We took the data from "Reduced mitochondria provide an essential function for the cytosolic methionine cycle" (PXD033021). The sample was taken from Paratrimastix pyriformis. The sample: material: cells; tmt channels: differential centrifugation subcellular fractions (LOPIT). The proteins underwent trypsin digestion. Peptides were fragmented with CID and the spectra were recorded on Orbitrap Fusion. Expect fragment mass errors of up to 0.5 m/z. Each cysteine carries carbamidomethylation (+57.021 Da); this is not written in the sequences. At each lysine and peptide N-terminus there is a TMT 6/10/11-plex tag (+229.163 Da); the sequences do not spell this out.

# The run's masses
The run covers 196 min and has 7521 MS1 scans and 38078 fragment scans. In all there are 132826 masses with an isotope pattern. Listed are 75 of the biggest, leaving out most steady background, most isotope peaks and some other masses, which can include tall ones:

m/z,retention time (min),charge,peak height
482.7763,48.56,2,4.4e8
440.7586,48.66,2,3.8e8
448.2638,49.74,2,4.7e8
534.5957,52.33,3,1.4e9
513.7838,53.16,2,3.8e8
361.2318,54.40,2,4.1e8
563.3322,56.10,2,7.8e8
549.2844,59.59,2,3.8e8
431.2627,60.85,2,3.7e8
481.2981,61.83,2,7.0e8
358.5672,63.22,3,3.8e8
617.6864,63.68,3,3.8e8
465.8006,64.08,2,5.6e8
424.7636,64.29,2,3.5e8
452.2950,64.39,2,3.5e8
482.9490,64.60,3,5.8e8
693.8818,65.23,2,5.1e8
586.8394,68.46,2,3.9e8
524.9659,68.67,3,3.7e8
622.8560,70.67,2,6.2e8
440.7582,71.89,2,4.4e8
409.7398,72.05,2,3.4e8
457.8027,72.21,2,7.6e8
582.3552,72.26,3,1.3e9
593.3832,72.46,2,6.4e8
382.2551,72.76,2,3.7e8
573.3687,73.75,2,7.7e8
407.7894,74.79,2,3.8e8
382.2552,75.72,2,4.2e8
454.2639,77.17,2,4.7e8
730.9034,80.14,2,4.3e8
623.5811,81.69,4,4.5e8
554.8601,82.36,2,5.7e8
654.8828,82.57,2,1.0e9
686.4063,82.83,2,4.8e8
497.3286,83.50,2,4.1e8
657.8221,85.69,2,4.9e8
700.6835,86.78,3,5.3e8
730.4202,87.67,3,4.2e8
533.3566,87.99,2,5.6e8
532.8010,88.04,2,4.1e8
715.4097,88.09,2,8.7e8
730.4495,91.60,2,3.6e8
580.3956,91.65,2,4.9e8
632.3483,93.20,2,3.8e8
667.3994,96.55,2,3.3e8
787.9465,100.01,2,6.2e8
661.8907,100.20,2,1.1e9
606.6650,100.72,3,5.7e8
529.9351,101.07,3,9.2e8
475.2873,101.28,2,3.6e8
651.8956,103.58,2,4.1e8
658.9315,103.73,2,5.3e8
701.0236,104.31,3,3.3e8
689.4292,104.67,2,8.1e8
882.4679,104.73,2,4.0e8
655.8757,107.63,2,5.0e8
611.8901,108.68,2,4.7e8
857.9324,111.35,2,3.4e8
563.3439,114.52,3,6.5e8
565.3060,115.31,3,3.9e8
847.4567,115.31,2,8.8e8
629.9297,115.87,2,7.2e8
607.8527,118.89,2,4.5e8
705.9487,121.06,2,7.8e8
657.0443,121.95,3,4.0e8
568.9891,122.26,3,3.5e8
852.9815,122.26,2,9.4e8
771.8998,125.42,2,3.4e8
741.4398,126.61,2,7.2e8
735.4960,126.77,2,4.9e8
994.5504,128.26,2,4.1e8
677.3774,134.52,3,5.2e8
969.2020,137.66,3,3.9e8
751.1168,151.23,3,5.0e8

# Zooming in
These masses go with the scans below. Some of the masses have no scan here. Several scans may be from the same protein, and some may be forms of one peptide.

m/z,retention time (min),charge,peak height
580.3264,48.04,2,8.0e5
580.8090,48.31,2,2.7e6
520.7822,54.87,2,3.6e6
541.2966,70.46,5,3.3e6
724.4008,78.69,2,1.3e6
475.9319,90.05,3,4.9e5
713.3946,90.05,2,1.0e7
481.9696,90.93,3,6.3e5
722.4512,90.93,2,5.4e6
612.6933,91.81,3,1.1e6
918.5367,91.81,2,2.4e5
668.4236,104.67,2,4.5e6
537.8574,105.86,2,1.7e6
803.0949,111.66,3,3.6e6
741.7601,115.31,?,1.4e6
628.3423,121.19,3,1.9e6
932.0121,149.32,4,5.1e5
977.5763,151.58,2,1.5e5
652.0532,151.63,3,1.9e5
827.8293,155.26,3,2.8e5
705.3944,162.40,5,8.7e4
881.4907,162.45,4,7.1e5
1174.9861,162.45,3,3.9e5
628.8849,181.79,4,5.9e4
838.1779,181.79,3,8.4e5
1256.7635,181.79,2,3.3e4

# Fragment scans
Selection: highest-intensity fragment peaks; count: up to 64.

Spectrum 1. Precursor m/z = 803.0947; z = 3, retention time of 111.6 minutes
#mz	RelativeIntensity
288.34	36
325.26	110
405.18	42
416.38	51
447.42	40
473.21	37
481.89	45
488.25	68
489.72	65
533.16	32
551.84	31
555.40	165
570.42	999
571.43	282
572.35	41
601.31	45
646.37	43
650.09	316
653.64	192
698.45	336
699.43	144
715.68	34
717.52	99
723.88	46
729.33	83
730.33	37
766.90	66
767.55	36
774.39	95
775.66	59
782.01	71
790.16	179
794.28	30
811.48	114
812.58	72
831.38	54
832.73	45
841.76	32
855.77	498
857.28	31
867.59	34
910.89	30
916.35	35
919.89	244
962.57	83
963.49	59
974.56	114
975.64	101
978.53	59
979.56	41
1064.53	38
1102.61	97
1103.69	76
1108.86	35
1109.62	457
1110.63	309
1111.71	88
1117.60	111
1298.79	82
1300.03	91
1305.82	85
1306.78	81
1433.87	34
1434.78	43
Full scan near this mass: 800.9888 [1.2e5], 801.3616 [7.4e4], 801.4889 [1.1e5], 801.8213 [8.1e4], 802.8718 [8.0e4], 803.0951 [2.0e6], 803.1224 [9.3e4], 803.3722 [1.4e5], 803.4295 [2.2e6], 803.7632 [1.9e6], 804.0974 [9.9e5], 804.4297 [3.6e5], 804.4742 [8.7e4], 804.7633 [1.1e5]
Assignment: ITTTQGM[Oxidation]MPVQYIQPGQIR
Confidence in the match: low
Competing matches: ITTTQGMM[Oxidation]PVQYIQPGQIR, low
Too few site-determining ions to place the modification firmly.
Explained peaks, taking the likeliest candidate: {"y2": 288.34, "y4": 473.21, "y9 2+": 551.84, "b8 2+": 555.40, "y5": 570.42, "y5 13C": 571.43, "y10 2+": 601.31, "b4": 646.37, "y11 2+": 650.09, "b10 2+": 653.64, "y6": 698.45, "y6 13C": 699.43, "y12 2+": 715.68, "b11 2+": 717.52, "b5": 774.39, "b12-H2O 2+": 790.16, "y7": 811.48, "y7 13C": 812.58, "b6": 831.38, "b13 2+": 855.77, "b14 2+": 919.89, "y8": 974.56, "b7": 978.53, "b7 13C": 979.56, "y9": 1102.61, "y9 13C": 1103.69, "b8": 1109.62, "b8 13C": 1110.63, "y11": 1298.79, "b10": 1305.82, "b10 13C": 1306.78, "b11": 1433.87}

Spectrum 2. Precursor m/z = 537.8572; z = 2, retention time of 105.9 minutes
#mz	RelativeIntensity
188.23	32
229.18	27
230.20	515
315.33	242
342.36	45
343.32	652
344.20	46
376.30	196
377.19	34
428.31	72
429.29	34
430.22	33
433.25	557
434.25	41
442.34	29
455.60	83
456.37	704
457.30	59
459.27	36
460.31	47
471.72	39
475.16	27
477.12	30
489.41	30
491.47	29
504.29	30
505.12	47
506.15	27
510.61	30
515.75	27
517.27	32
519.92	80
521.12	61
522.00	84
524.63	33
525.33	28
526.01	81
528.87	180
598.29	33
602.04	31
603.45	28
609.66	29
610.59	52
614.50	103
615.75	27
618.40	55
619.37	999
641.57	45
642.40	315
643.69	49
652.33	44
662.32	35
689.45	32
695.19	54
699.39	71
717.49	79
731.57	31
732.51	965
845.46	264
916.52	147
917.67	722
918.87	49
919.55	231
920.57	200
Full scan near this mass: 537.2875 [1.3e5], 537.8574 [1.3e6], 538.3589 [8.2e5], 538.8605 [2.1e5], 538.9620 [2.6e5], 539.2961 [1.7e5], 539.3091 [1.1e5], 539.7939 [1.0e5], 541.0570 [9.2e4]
Assignment: none found

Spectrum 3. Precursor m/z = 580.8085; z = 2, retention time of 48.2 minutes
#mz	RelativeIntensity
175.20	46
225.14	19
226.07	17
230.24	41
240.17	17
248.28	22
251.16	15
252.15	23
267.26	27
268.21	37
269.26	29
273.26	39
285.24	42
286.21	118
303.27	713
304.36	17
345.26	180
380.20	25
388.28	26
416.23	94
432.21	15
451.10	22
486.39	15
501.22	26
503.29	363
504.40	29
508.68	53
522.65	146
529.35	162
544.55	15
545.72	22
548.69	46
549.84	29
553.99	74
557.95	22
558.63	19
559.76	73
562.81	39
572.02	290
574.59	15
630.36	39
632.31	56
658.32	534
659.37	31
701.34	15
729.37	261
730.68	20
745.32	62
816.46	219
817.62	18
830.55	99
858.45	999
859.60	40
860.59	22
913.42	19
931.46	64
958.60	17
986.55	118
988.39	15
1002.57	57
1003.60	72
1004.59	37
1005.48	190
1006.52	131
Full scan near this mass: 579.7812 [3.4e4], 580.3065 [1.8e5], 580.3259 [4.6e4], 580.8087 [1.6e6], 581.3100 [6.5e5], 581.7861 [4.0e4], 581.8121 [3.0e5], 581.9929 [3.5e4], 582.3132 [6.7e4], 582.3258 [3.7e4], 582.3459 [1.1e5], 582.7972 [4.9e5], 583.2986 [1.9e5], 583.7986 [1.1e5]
Assignment: DALEAEQR
Confidence in the match: very high
Explained peaks: {"y1": 175.20, "y4 2+": 252.15, "y2-H2O": 285.24, "y2-NH3": 286.21, "y2": 303.27, "b1": 345.26, "a2": 388.28, "b2": 416.23, "y3": 432.21, "y4": 503.29, "y4 13C": 504.40, "b3": 529.35, "precursor-H2O 2+": 572.02, "a4": 630.36, "y5": 632.31, "b4": 658.32, "b4 13C": 659.37, "b5": 729.37, "y6": 745.32, "y7": 816.46, "y7 13C": 817.62, "a6": 830.55, "b6": 858.45, "b6 13C": 859.60, "b7": 986.55}

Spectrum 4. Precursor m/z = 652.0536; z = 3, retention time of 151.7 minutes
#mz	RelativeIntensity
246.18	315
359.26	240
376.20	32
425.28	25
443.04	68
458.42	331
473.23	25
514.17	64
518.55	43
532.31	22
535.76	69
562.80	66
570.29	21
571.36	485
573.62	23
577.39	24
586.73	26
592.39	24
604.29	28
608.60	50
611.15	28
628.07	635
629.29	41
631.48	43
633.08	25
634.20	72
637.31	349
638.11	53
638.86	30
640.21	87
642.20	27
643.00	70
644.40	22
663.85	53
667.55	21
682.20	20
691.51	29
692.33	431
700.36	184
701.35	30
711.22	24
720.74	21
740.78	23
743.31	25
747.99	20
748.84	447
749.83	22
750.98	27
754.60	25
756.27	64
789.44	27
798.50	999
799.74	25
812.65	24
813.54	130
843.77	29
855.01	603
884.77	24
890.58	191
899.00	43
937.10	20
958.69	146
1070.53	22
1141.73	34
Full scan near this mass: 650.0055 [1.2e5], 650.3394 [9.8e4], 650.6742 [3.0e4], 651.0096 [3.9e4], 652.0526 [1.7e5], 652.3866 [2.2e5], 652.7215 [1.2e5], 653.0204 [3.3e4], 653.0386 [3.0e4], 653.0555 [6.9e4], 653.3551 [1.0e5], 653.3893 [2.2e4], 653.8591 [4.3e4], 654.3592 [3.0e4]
Assignment: VVTVPSEEALELVLAR
Confidence in the match: very high
Explained peaks: {"y2": 246.18, "y3": 359.26, "y8 2+": 443.04, "y4": 458.42, "y5 or b9 2+": 571.36, "b10 2+": 628.07, "y12 2+": 663.85, "b11 2+": 692.33, "y6": 700.36, "y6 13C": 701.35, "b12 2+": 748.84, "b13 2+": 798.50, "b6": 812.65, "y7": 813.54, "b14 2+": 855.01, "b15 2+": 890.58, "b8": 1070.53, "b9": 1141.73}

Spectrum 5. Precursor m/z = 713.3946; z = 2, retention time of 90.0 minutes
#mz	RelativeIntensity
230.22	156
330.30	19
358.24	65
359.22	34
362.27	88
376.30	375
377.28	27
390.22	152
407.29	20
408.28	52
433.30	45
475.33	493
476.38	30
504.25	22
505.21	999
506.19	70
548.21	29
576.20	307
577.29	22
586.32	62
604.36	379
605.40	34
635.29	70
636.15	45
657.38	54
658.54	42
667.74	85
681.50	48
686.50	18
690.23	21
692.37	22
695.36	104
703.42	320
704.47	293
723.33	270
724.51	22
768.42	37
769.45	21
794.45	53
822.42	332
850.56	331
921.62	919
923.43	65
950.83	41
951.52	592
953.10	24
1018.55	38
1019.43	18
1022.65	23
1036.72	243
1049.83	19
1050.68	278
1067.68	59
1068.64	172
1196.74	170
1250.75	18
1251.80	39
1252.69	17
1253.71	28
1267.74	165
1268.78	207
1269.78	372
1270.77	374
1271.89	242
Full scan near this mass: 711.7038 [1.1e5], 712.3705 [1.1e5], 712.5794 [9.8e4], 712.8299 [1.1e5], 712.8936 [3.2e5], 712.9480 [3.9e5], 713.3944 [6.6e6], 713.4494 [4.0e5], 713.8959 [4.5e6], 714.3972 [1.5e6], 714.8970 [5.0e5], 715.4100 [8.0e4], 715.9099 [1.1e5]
Assignment: CDAFVEVK
Confidence in the match: very high
Explained peaks: {"y1-H2O": 358.24, "a1": 362.27, "y1": 376.30, "y1 13C": 377.28, "b1": 390.22, "y2": 475.33, "y2 13C": 476.38, "b2": 505.21, "b2 13C": 506.19, "a3": 548.21, "b3": 576.20, "b3 13C": 577.29, "y3-H2O": 586.32, "y3": 604.36, "y3 13C": 605.40, "a4": 695.36, "y4": 703.42, "b4": 723.33, "b4 13C": 724.51, "a5": 794.45, "b5": 822.42, "y5": 850.56, "y6": 921.62, "a6": 923.43, "b6": 951.52, "y7-H2O": 1018.55, "y7-H2O 13C": 1019.43, "y7": 1036.72, "b7": 1050.68}

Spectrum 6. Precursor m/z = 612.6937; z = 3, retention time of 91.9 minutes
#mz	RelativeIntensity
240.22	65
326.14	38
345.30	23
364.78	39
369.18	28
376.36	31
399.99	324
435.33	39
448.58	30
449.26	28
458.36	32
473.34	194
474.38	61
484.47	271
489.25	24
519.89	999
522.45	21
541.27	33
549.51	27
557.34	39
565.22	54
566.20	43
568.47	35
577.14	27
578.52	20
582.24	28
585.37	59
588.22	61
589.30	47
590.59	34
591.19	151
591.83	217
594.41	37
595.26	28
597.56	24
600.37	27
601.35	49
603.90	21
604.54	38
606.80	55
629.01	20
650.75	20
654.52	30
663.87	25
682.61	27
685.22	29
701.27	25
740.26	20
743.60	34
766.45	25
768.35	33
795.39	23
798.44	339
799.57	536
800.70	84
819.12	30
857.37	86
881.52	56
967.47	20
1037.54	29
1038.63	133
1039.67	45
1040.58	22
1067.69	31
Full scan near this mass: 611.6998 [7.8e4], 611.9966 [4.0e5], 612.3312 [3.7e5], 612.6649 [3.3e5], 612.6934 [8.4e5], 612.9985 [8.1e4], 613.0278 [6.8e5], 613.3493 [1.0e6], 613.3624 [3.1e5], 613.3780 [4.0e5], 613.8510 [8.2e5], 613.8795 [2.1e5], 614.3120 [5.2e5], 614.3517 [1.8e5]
Assignment: AAVEAGAPAAPLDPK
Confidence in the match: very high
Explained peaks: {"y1": 376.36, "y5 2+ or b7 2+": 399.99, "y2": 473.34, "y2 13C": 474.38, "b9 2+": 484.47, "y3": 588.22, "b4": 600.37, "y5": 798.44, "b7": 799.57, "b7 13C": 800.70, "b9": 967.47, "y8": 1037.54, "b10": 1038.63, "b10 13C": 1039.67}

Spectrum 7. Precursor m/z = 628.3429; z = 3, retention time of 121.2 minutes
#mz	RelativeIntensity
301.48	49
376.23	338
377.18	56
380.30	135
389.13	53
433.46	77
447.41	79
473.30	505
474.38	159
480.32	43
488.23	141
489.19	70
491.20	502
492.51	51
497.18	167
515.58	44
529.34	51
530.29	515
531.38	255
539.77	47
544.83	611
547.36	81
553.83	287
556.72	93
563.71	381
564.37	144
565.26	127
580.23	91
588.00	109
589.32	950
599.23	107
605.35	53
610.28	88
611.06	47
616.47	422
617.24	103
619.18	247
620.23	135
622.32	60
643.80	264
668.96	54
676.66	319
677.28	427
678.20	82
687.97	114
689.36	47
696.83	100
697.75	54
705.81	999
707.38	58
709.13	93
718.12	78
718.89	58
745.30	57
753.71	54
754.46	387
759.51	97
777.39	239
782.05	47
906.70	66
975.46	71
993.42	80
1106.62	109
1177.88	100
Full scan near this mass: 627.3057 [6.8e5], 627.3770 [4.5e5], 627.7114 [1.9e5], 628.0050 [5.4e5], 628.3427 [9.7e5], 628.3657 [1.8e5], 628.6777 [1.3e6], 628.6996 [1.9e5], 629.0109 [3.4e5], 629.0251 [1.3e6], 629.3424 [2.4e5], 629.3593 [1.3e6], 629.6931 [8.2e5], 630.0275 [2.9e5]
Assignment: LSEAFESLASQDK
Confidence in the match: high
Explained peaks: {"y1": 376.23, "y1 13C": 377.18, "y2-H2O": 473.30, "y2-H2O 13C": 474.38, "y7-H2O 2+": 480.32, "b7-H2O 2+": 488.23, "y2": 491.20, "b7 2+": 497.18, "b8-H2O 2+ or y8-H2O 2+": 544.83, "y8 2+ or b8 2+": 553.83, "b9-H2O 2+": 580.23, "b9 2+": 589.32, "y3": 619.18, "precursor-H2O 3+": 622.32, "b11-H2O 2+": 687.97, "y4-NH3": 689.36, "b11 2+": 696.83, "b12-H2O 2+": 745.30, "b12 2+": 754.46, "y5 or b5": 777.39, "b7-H2O": 975.46, "b7": 993.42, "y8 or b8": 1106.62}

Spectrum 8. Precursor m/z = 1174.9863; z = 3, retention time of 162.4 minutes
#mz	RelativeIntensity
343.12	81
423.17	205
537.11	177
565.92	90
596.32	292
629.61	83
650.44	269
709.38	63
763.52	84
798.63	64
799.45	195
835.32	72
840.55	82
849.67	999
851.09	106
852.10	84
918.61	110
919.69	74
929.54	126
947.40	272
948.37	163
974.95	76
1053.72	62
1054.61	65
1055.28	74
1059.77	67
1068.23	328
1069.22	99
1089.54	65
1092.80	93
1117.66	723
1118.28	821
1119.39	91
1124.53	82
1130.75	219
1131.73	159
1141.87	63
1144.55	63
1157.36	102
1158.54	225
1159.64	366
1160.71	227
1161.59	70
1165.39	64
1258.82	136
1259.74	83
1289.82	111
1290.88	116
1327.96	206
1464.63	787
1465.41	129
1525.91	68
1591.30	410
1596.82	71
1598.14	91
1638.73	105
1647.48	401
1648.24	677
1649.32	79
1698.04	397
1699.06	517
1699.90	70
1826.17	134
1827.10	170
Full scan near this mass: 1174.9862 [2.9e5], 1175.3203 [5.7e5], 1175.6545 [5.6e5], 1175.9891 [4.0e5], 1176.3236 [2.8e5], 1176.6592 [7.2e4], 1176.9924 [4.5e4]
Assignment: YPAKPDQPGLATPPGWVIPPLN[Deamidated]GTPGVLPN
Confidence in the match: high
Explained peaks: {"y3": 343.12, "b6 2+": 565.92, "y6": 596.32, "b10 2+": 763.52, "b11 2+": 799.45, "b12 2+": 849.67, "b4": 918.61, "b4 13C": 919.69, "b15 2+": 974.95, "b16 2+": 1068.23, "b17 2+": 1117.66, "b6": 1130.75, "b6 13C": 1131.73, "y12-H2O": 1158.54, "y12-NH3": 1159.64, "y12-NH3 13C": 1160.71, "b18-H2O 2+": 1165.39, "b7": 1258.82, "b7 13C": 1259.74, "y13": 1289.82, "b21 2+": 1327.96, "b24 2+": 1464.63, "b10": 1525.91, "b27 2+": 1591.30, "b11": 1596.82, "b28-H2O 2+": 1638.73, "b28 2+": 1647.48, "b12": 1698.04, "b12 13C": 1699.06, "y18": 1826.17, "y18 13C": 1827.10}

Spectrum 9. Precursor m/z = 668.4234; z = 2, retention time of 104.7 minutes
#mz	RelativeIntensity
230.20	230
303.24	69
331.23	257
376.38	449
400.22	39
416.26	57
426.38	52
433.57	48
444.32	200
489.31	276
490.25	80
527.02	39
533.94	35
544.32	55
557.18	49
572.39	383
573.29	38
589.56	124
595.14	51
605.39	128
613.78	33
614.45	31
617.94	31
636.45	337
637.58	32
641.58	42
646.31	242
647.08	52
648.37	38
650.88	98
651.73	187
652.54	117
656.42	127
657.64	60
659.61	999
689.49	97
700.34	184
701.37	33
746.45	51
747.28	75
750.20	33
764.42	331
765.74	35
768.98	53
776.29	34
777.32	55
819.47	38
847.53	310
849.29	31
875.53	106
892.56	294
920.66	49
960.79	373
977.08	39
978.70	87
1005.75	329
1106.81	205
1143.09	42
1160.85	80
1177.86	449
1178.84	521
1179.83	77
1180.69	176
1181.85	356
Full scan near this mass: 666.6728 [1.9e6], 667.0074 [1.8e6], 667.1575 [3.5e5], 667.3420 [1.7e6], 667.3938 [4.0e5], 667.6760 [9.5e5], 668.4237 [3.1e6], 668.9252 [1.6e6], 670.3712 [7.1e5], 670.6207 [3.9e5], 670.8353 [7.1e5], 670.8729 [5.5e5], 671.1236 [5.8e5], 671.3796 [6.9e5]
Assignment: TLQQFLK
Confidence in the match: very high
Explained peaks: {"a1": 303.24, "b1": 331.23, "y1": 376.38, "a2": 416.26, "b2-H2O": 426.38, "b2": 444.32, "y2": 489.31, "y2 13C": 490.25, "a3": 544.32, "b3": 572.39, "b3 13C": 573.29, "y3": 636.45, "y3 13C": 637.58, "precursor-H2O 2+": 659.61, "b4": 700.34, "b4 13C": 701.37, "y4-H2O": 746.45, "y4": 764.42, "a5": 819.47, "b5": 847.53, "y5-NH3": 875.53, "y5": 892.56, "y6": 1005.75}

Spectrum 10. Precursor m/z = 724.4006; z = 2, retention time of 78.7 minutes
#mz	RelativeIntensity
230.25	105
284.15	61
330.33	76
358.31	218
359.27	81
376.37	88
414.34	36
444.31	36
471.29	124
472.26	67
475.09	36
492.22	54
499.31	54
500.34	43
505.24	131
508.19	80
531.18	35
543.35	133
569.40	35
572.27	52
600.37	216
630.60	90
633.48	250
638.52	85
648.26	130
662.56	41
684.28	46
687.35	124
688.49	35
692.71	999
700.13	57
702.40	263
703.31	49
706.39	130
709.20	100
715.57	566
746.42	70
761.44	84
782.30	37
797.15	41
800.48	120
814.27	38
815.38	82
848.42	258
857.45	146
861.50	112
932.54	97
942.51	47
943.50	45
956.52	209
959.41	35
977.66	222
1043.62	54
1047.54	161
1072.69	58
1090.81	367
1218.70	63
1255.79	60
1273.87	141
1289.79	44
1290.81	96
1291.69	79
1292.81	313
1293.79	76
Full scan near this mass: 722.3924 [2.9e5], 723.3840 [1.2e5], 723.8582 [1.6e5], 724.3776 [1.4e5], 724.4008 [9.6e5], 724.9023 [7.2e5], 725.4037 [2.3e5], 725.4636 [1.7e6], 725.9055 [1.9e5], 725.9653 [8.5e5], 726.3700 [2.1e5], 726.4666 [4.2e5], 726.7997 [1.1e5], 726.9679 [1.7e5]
Assignment: QLESLGVSTER
Confidence in the match: very high
Explained peaks: {"a1": 330.33, "b1": 358.31, "b2": 471.29, "y4": 492.22, "a3": 572.27, "b3": 600.37, "y6": 648.26, "b4": 687.35, "b4 13C": 688.49, "precursor-H2O 2+": 715.57, "y7": 761.44, "b5": 800.48, "y8": 848.42, "b6": 857.45, "b7": 956.52, "y9-H2O": 959.41, "y9": 977.66, "b8": 1043.62, "y10-H2O": 1072.69, "y10": 1090.81, "b10-H2O": 1255.79}

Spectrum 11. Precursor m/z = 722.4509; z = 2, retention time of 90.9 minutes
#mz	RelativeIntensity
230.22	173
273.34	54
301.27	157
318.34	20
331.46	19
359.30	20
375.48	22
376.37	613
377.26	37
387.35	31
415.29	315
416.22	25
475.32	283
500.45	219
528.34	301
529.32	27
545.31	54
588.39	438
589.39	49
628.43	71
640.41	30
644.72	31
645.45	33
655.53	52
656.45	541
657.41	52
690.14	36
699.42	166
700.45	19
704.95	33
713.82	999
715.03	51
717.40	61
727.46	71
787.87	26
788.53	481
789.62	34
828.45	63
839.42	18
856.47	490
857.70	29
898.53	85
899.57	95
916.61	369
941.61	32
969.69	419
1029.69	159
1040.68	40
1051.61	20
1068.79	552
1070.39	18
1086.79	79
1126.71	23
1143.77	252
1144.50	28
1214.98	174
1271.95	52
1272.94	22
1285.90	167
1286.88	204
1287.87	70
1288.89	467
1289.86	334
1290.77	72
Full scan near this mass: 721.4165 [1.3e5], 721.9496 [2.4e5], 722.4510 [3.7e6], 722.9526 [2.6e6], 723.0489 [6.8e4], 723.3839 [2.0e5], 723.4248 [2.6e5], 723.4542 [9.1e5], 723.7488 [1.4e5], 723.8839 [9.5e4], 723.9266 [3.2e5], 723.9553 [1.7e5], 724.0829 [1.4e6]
Assignment: ANLQAELVK
Confidence in the match: very high
Explained peaks: {"a1": 273.34, "b1": 301.27, "y1": 376.37, "y1 13C": 377.26, "a2": 387.35, "b2": 415.29, "b2 13C": 416.22, "y2": 475.32, "a3": 500.45, "b3": 528.34, "b3 13C": 529.32, "y3": 588.39, "y3 13C": 589.39, "a4": 628.43, "b4": 656.45, "b4 13C": 657.41, "y4-H2O or a5": 699.42, "precursor-H2O 2+": 713.82, "y4": 717.40, "b5": 727.46, "y5": 788.53, "y5 13C": 789.62, "b6-NH3": 839.42, "b6": 856.47, "y6-H2O": 898.53, "y6-NH3": 899.57, "y6": 916.61, "a7": 941.61, "b7": 969.69, "y7": 1029.69, "a8": 1040.68, "b8-NH3": 1051.61, "b8": 1068.79, "y8-NH3": 1126.71, "y8": 1143.77}

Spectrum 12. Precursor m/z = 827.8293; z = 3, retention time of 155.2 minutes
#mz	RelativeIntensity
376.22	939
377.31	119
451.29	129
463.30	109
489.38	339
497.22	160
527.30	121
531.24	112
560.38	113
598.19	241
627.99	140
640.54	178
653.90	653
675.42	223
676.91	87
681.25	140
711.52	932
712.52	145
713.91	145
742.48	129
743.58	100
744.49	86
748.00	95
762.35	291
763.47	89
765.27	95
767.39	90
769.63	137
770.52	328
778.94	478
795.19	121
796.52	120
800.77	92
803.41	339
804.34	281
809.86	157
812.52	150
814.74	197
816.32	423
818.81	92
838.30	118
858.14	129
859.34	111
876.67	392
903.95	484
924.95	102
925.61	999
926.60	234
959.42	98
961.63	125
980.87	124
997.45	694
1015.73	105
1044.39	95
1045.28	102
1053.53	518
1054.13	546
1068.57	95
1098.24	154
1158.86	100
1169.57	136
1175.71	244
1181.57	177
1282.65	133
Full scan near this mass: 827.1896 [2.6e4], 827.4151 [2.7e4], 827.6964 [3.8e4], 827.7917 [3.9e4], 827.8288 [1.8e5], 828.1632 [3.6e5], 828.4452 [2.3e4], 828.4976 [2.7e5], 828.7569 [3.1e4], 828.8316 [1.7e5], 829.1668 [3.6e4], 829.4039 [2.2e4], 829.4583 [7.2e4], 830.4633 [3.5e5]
Assignment: ALILAITPGNIDLANSDAIK
Confidence in the match: very high
Explained peaks: {"y1": 376.22, "y1 13C": 377.31, "y2": 489.38, "b3": 527.30, "y3": 560.38, "b4": 640.54, "b11 2+": 653.90, "y4": 675.42, "b5 or b12 2+": 711.52, "y5": 762.35, "y5 13C": 763.47, "y13 2+": 778.94, "b14 2+": 803.41, "y6": 876.67, "b16 2+": 903.95, "b7": 925.61, "b7 13C": 926.60, "b17 2+": 961.63, "b18 2+": 997.45, "b19 2+": 1053.53, "y9": 1175.71}

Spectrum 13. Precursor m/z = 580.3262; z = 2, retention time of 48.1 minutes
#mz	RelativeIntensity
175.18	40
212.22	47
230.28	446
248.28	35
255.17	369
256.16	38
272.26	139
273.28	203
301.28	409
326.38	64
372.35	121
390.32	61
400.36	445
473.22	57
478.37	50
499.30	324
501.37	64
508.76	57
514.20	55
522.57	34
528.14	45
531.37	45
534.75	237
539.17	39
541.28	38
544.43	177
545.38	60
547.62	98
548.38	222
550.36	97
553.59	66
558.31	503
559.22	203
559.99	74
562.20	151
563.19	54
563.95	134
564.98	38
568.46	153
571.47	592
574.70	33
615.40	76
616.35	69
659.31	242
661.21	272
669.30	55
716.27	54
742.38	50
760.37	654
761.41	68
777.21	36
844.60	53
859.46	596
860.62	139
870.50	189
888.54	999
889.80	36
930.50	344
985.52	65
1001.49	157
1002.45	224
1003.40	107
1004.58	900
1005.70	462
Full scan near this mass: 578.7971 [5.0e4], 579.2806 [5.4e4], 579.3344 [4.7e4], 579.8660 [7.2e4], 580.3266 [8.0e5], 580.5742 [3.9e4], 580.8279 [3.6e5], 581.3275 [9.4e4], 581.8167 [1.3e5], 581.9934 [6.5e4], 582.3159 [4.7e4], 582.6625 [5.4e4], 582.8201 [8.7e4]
Assignment: AVVCTQPR
Confidence in the match: very high
Explained peaks: {"y1": 175.18, "y2": 272.26, "a1": 273.28, "b1": 301.28, "a2": 372.35, "b2 or y3": 400.36, "b3": 499.30, "y4": 501.37, "precursor-H2O 2+": 571.47, "b4": 659.31, "y5": 661.21, "y6": 760.37, "y6 13C": 761.41, "y7": 859.46, "y7 13C": 860.62, "b6-H2O": 870.50, "b6": 888.54, "b7": 985.52}

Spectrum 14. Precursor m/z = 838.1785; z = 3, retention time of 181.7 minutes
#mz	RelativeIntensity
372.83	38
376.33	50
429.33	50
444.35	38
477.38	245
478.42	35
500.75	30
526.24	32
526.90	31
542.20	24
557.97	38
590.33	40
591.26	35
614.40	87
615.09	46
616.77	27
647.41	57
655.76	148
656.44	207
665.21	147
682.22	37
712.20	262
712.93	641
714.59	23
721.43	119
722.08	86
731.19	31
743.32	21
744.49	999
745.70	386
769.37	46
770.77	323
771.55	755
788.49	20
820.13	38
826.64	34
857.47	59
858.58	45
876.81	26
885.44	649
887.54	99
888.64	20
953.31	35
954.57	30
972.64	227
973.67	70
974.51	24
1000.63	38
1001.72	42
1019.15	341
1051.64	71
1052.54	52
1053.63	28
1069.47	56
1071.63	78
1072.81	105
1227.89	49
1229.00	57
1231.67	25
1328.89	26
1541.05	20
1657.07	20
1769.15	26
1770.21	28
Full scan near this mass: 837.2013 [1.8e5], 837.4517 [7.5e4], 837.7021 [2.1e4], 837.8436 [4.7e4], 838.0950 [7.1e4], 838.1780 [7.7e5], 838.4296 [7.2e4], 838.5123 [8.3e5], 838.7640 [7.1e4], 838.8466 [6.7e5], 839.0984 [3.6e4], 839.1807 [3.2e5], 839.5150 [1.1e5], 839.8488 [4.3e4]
Assignment: IFSPNVLNLTLVDLPGITK
Confidence in the match: very high
Explained peaks: {"y5 2+": 372.83, "y1": 376.33, "y6 2+": 429.33, "y2": 477.38, "y2 13C": 478.42, "y3": 590.33, "b9 2+": 614.40, "y4": 647.41, "b10-H2O 2+": 655.76, "b4-H2O": 656.44, "b10 2+": 665.21, "b11 2+": 721.43, "y5": 744.49, "b12 2+": 770.77, "b5": 788.49, "y6": 857.47, "b14 2+": 885.44, "b6": 887.54, "b6 13C": 888.64, "y7-H2O": 954.57, "y7": 972.64, "y7 13C": 973.67, "b7": 1000.63, "y8": 1071.63, "b10": 1328.89, "b12": 1541.05, "b14": 1769.15, "b14 13C": 1770.21}

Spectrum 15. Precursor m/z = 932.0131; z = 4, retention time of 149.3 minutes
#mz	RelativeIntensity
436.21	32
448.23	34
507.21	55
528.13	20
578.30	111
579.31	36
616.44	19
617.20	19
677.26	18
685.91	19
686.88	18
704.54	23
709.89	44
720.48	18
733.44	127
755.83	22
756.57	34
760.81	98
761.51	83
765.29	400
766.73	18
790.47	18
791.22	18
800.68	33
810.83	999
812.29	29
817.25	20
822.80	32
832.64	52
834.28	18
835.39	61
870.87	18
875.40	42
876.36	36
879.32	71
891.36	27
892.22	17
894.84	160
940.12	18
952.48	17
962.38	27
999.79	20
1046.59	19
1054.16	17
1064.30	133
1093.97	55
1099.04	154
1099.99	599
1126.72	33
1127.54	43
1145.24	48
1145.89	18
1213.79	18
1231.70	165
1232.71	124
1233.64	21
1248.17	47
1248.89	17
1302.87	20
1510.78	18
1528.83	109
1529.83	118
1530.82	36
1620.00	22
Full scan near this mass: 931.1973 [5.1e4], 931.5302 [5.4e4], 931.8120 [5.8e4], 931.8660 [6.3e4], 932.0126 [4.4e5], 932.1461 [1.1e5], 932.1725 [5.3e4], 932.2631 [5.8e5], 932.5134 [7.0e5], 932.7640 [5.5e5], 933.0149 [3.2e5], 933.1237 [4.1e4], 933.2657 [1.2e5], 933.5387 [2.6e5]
Assignment: GPAGLLAFSHNLLVPAPLGAAPEAPATATAEAATATR
Confidence in the match: high
Explained peaks: {"y4": 448.23, "b12 2+": 704.54, "b13 2+": 760.81, "y16 2+": 765.29, "y17 2+": 800.68, "b14 2+": 810.83, "y9": 891.36, "y9 13C": 892.22, "b16 2+ or y28 3+": 894.84, "y10": 962.38, "b18 2+": 999.79, "b21 2+": 1099.04, "y13": 1231.70, "y13 13C": 1232.71, "y14": 1302.87, "y16": 1528.83, "y16 13C": 1529.83, "b14": 1620.00}

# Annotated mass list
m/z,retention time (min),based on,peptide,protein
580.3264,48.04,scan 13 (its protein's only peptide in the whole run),AVVCTQPR,RNA helicase (A0ABQ8UU70) (rests on one peptide)
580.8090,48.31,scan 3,DALEAEQR,Dynamin-related protein (A0ABQ8U805)
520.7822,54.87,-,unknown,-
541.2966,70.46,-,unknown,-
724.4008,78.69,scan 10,QLESLGVSTER,Exocyst complex component Sec6 (A0ABQ8UBJ6)
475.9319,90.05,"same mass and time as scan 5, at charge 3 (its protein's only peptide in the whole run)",CDAFVEVK,C2 domain-containing protein (A0ABQ8UP78) (rests on one peptide)
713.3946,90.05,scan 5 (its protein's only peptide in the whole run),CDAFVEVK,C2 domain-containing protein (A0ABQ8UP78) (rests on one peptide)
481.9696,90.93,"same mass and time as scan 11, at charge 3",ANLQAELVK,Dynamin-related protein (A0ABQ8U805)
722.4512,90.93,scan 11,ANLQAELVK,Dynamin-related protein (A0ABQ8U805)
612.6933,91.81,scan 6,AAVEAGAPAAPLDPK,Exocyst complex component Sec6 (A0ABQ8UBJ6)
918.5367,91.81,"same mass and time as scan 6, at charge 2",AAVEAGAPAAPLDPK,Exocyst complex component Sec6 (A0ABQ8UBJ6)
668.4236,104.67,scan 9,TLQQFLK,Get3/AsnA (A0ABQ8UBM9)
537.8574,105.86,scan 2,unknown,-
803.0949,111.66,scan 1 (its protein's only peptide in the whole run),ITTTQGM[Oxidation]MPVQYIQPGQIR (site uncertain),Saposin B-type domain-containing protein (A0ABQ8UW07) (rests on one peptide)
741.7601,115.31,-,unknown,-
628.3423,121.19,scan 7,LSEAFESLASQDK,Exocyst complex component Sec6 (A0ABQ8UBJ6)
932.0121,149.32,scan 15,GPAGLLAFSHNLLVPAPLGAAPEAPATATAEAATATR,Get3/AsnA (A0ABQ8UBM9)
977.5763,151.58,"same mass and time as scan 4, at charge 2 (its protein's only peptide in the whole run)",VVTVPSEEALELVLAR,Kinesin family member 7 (A0ABQ8UW36) (rests on one peptide)
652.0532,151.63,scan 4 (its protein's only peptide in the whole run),VVTVPSEEALELVLAR,Kinesin family member 7 (A0ABQ8UW36) (rests on one peptide)
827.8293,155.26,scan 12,ALILAITPGNIDLANSDAIK,Dynamin-related protein (A0ABQ8U805)
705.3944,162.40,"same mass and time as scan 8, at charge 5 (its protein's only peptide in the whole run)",YPAKPDQPGLATPPGWVIPPLN[Deamidated]GTPGVLPN,StAR-related lipid transfer protein (A0ABQ8U8C8) (rests on one peptide)
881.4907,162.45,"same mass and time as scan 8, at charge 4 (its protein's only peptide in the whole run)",YPAKPDQPGLATPPGWVIPPLN[Deamidated]GTPGVLPN,StAR-related lipid transfer protein (A0ABQ8U8C8) (rests on one peptide)
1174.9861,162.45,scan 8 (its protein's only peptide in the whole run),YPAKPDQPGLATPPGWVIPPLN[Deamidated]GTPGVLPN,StAR-related lipid transfer protein (A0ABQ8U8C8) (rests on one peptide)
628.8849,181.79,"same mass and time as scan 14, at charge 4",IFSPNVLNLTLVDLPGITK,Dynamin-related protein (A0ABQ8U805)
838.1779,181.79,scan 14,IFSPNVLNLTLVDLPGITK,Dynamin-related protein (A0ABQ8U805)
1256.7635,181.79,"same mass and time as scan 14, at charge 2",IFSPNVLNLTLVDLPGITK,Dynamin-related protein (A0ABQ8U805)

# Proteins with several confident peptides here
- Scans 3, 11, 12 and 14: 4 peptides of Dynamin-related protein (PAPYR_10702, A0ABQ8U805). These scans cover residues 127-145, 172-191, 286-293 and 692-700 of its 805 residues.
- Scans 6, 7 and 10: 3 peptides of Exocyst complex component Sec6 (PAPYR_9640, A0ABQ8UBJ6). These scans cover residues 309-319, 344-356 and 746-760 of its 804 residues.
- Scans 9 and 15: 2 peptides of Get3/AsnA (PAPYR_7990, A0ABQ8UBM9). These scans cover residues 162-168 and 517-553 of its 553 residues.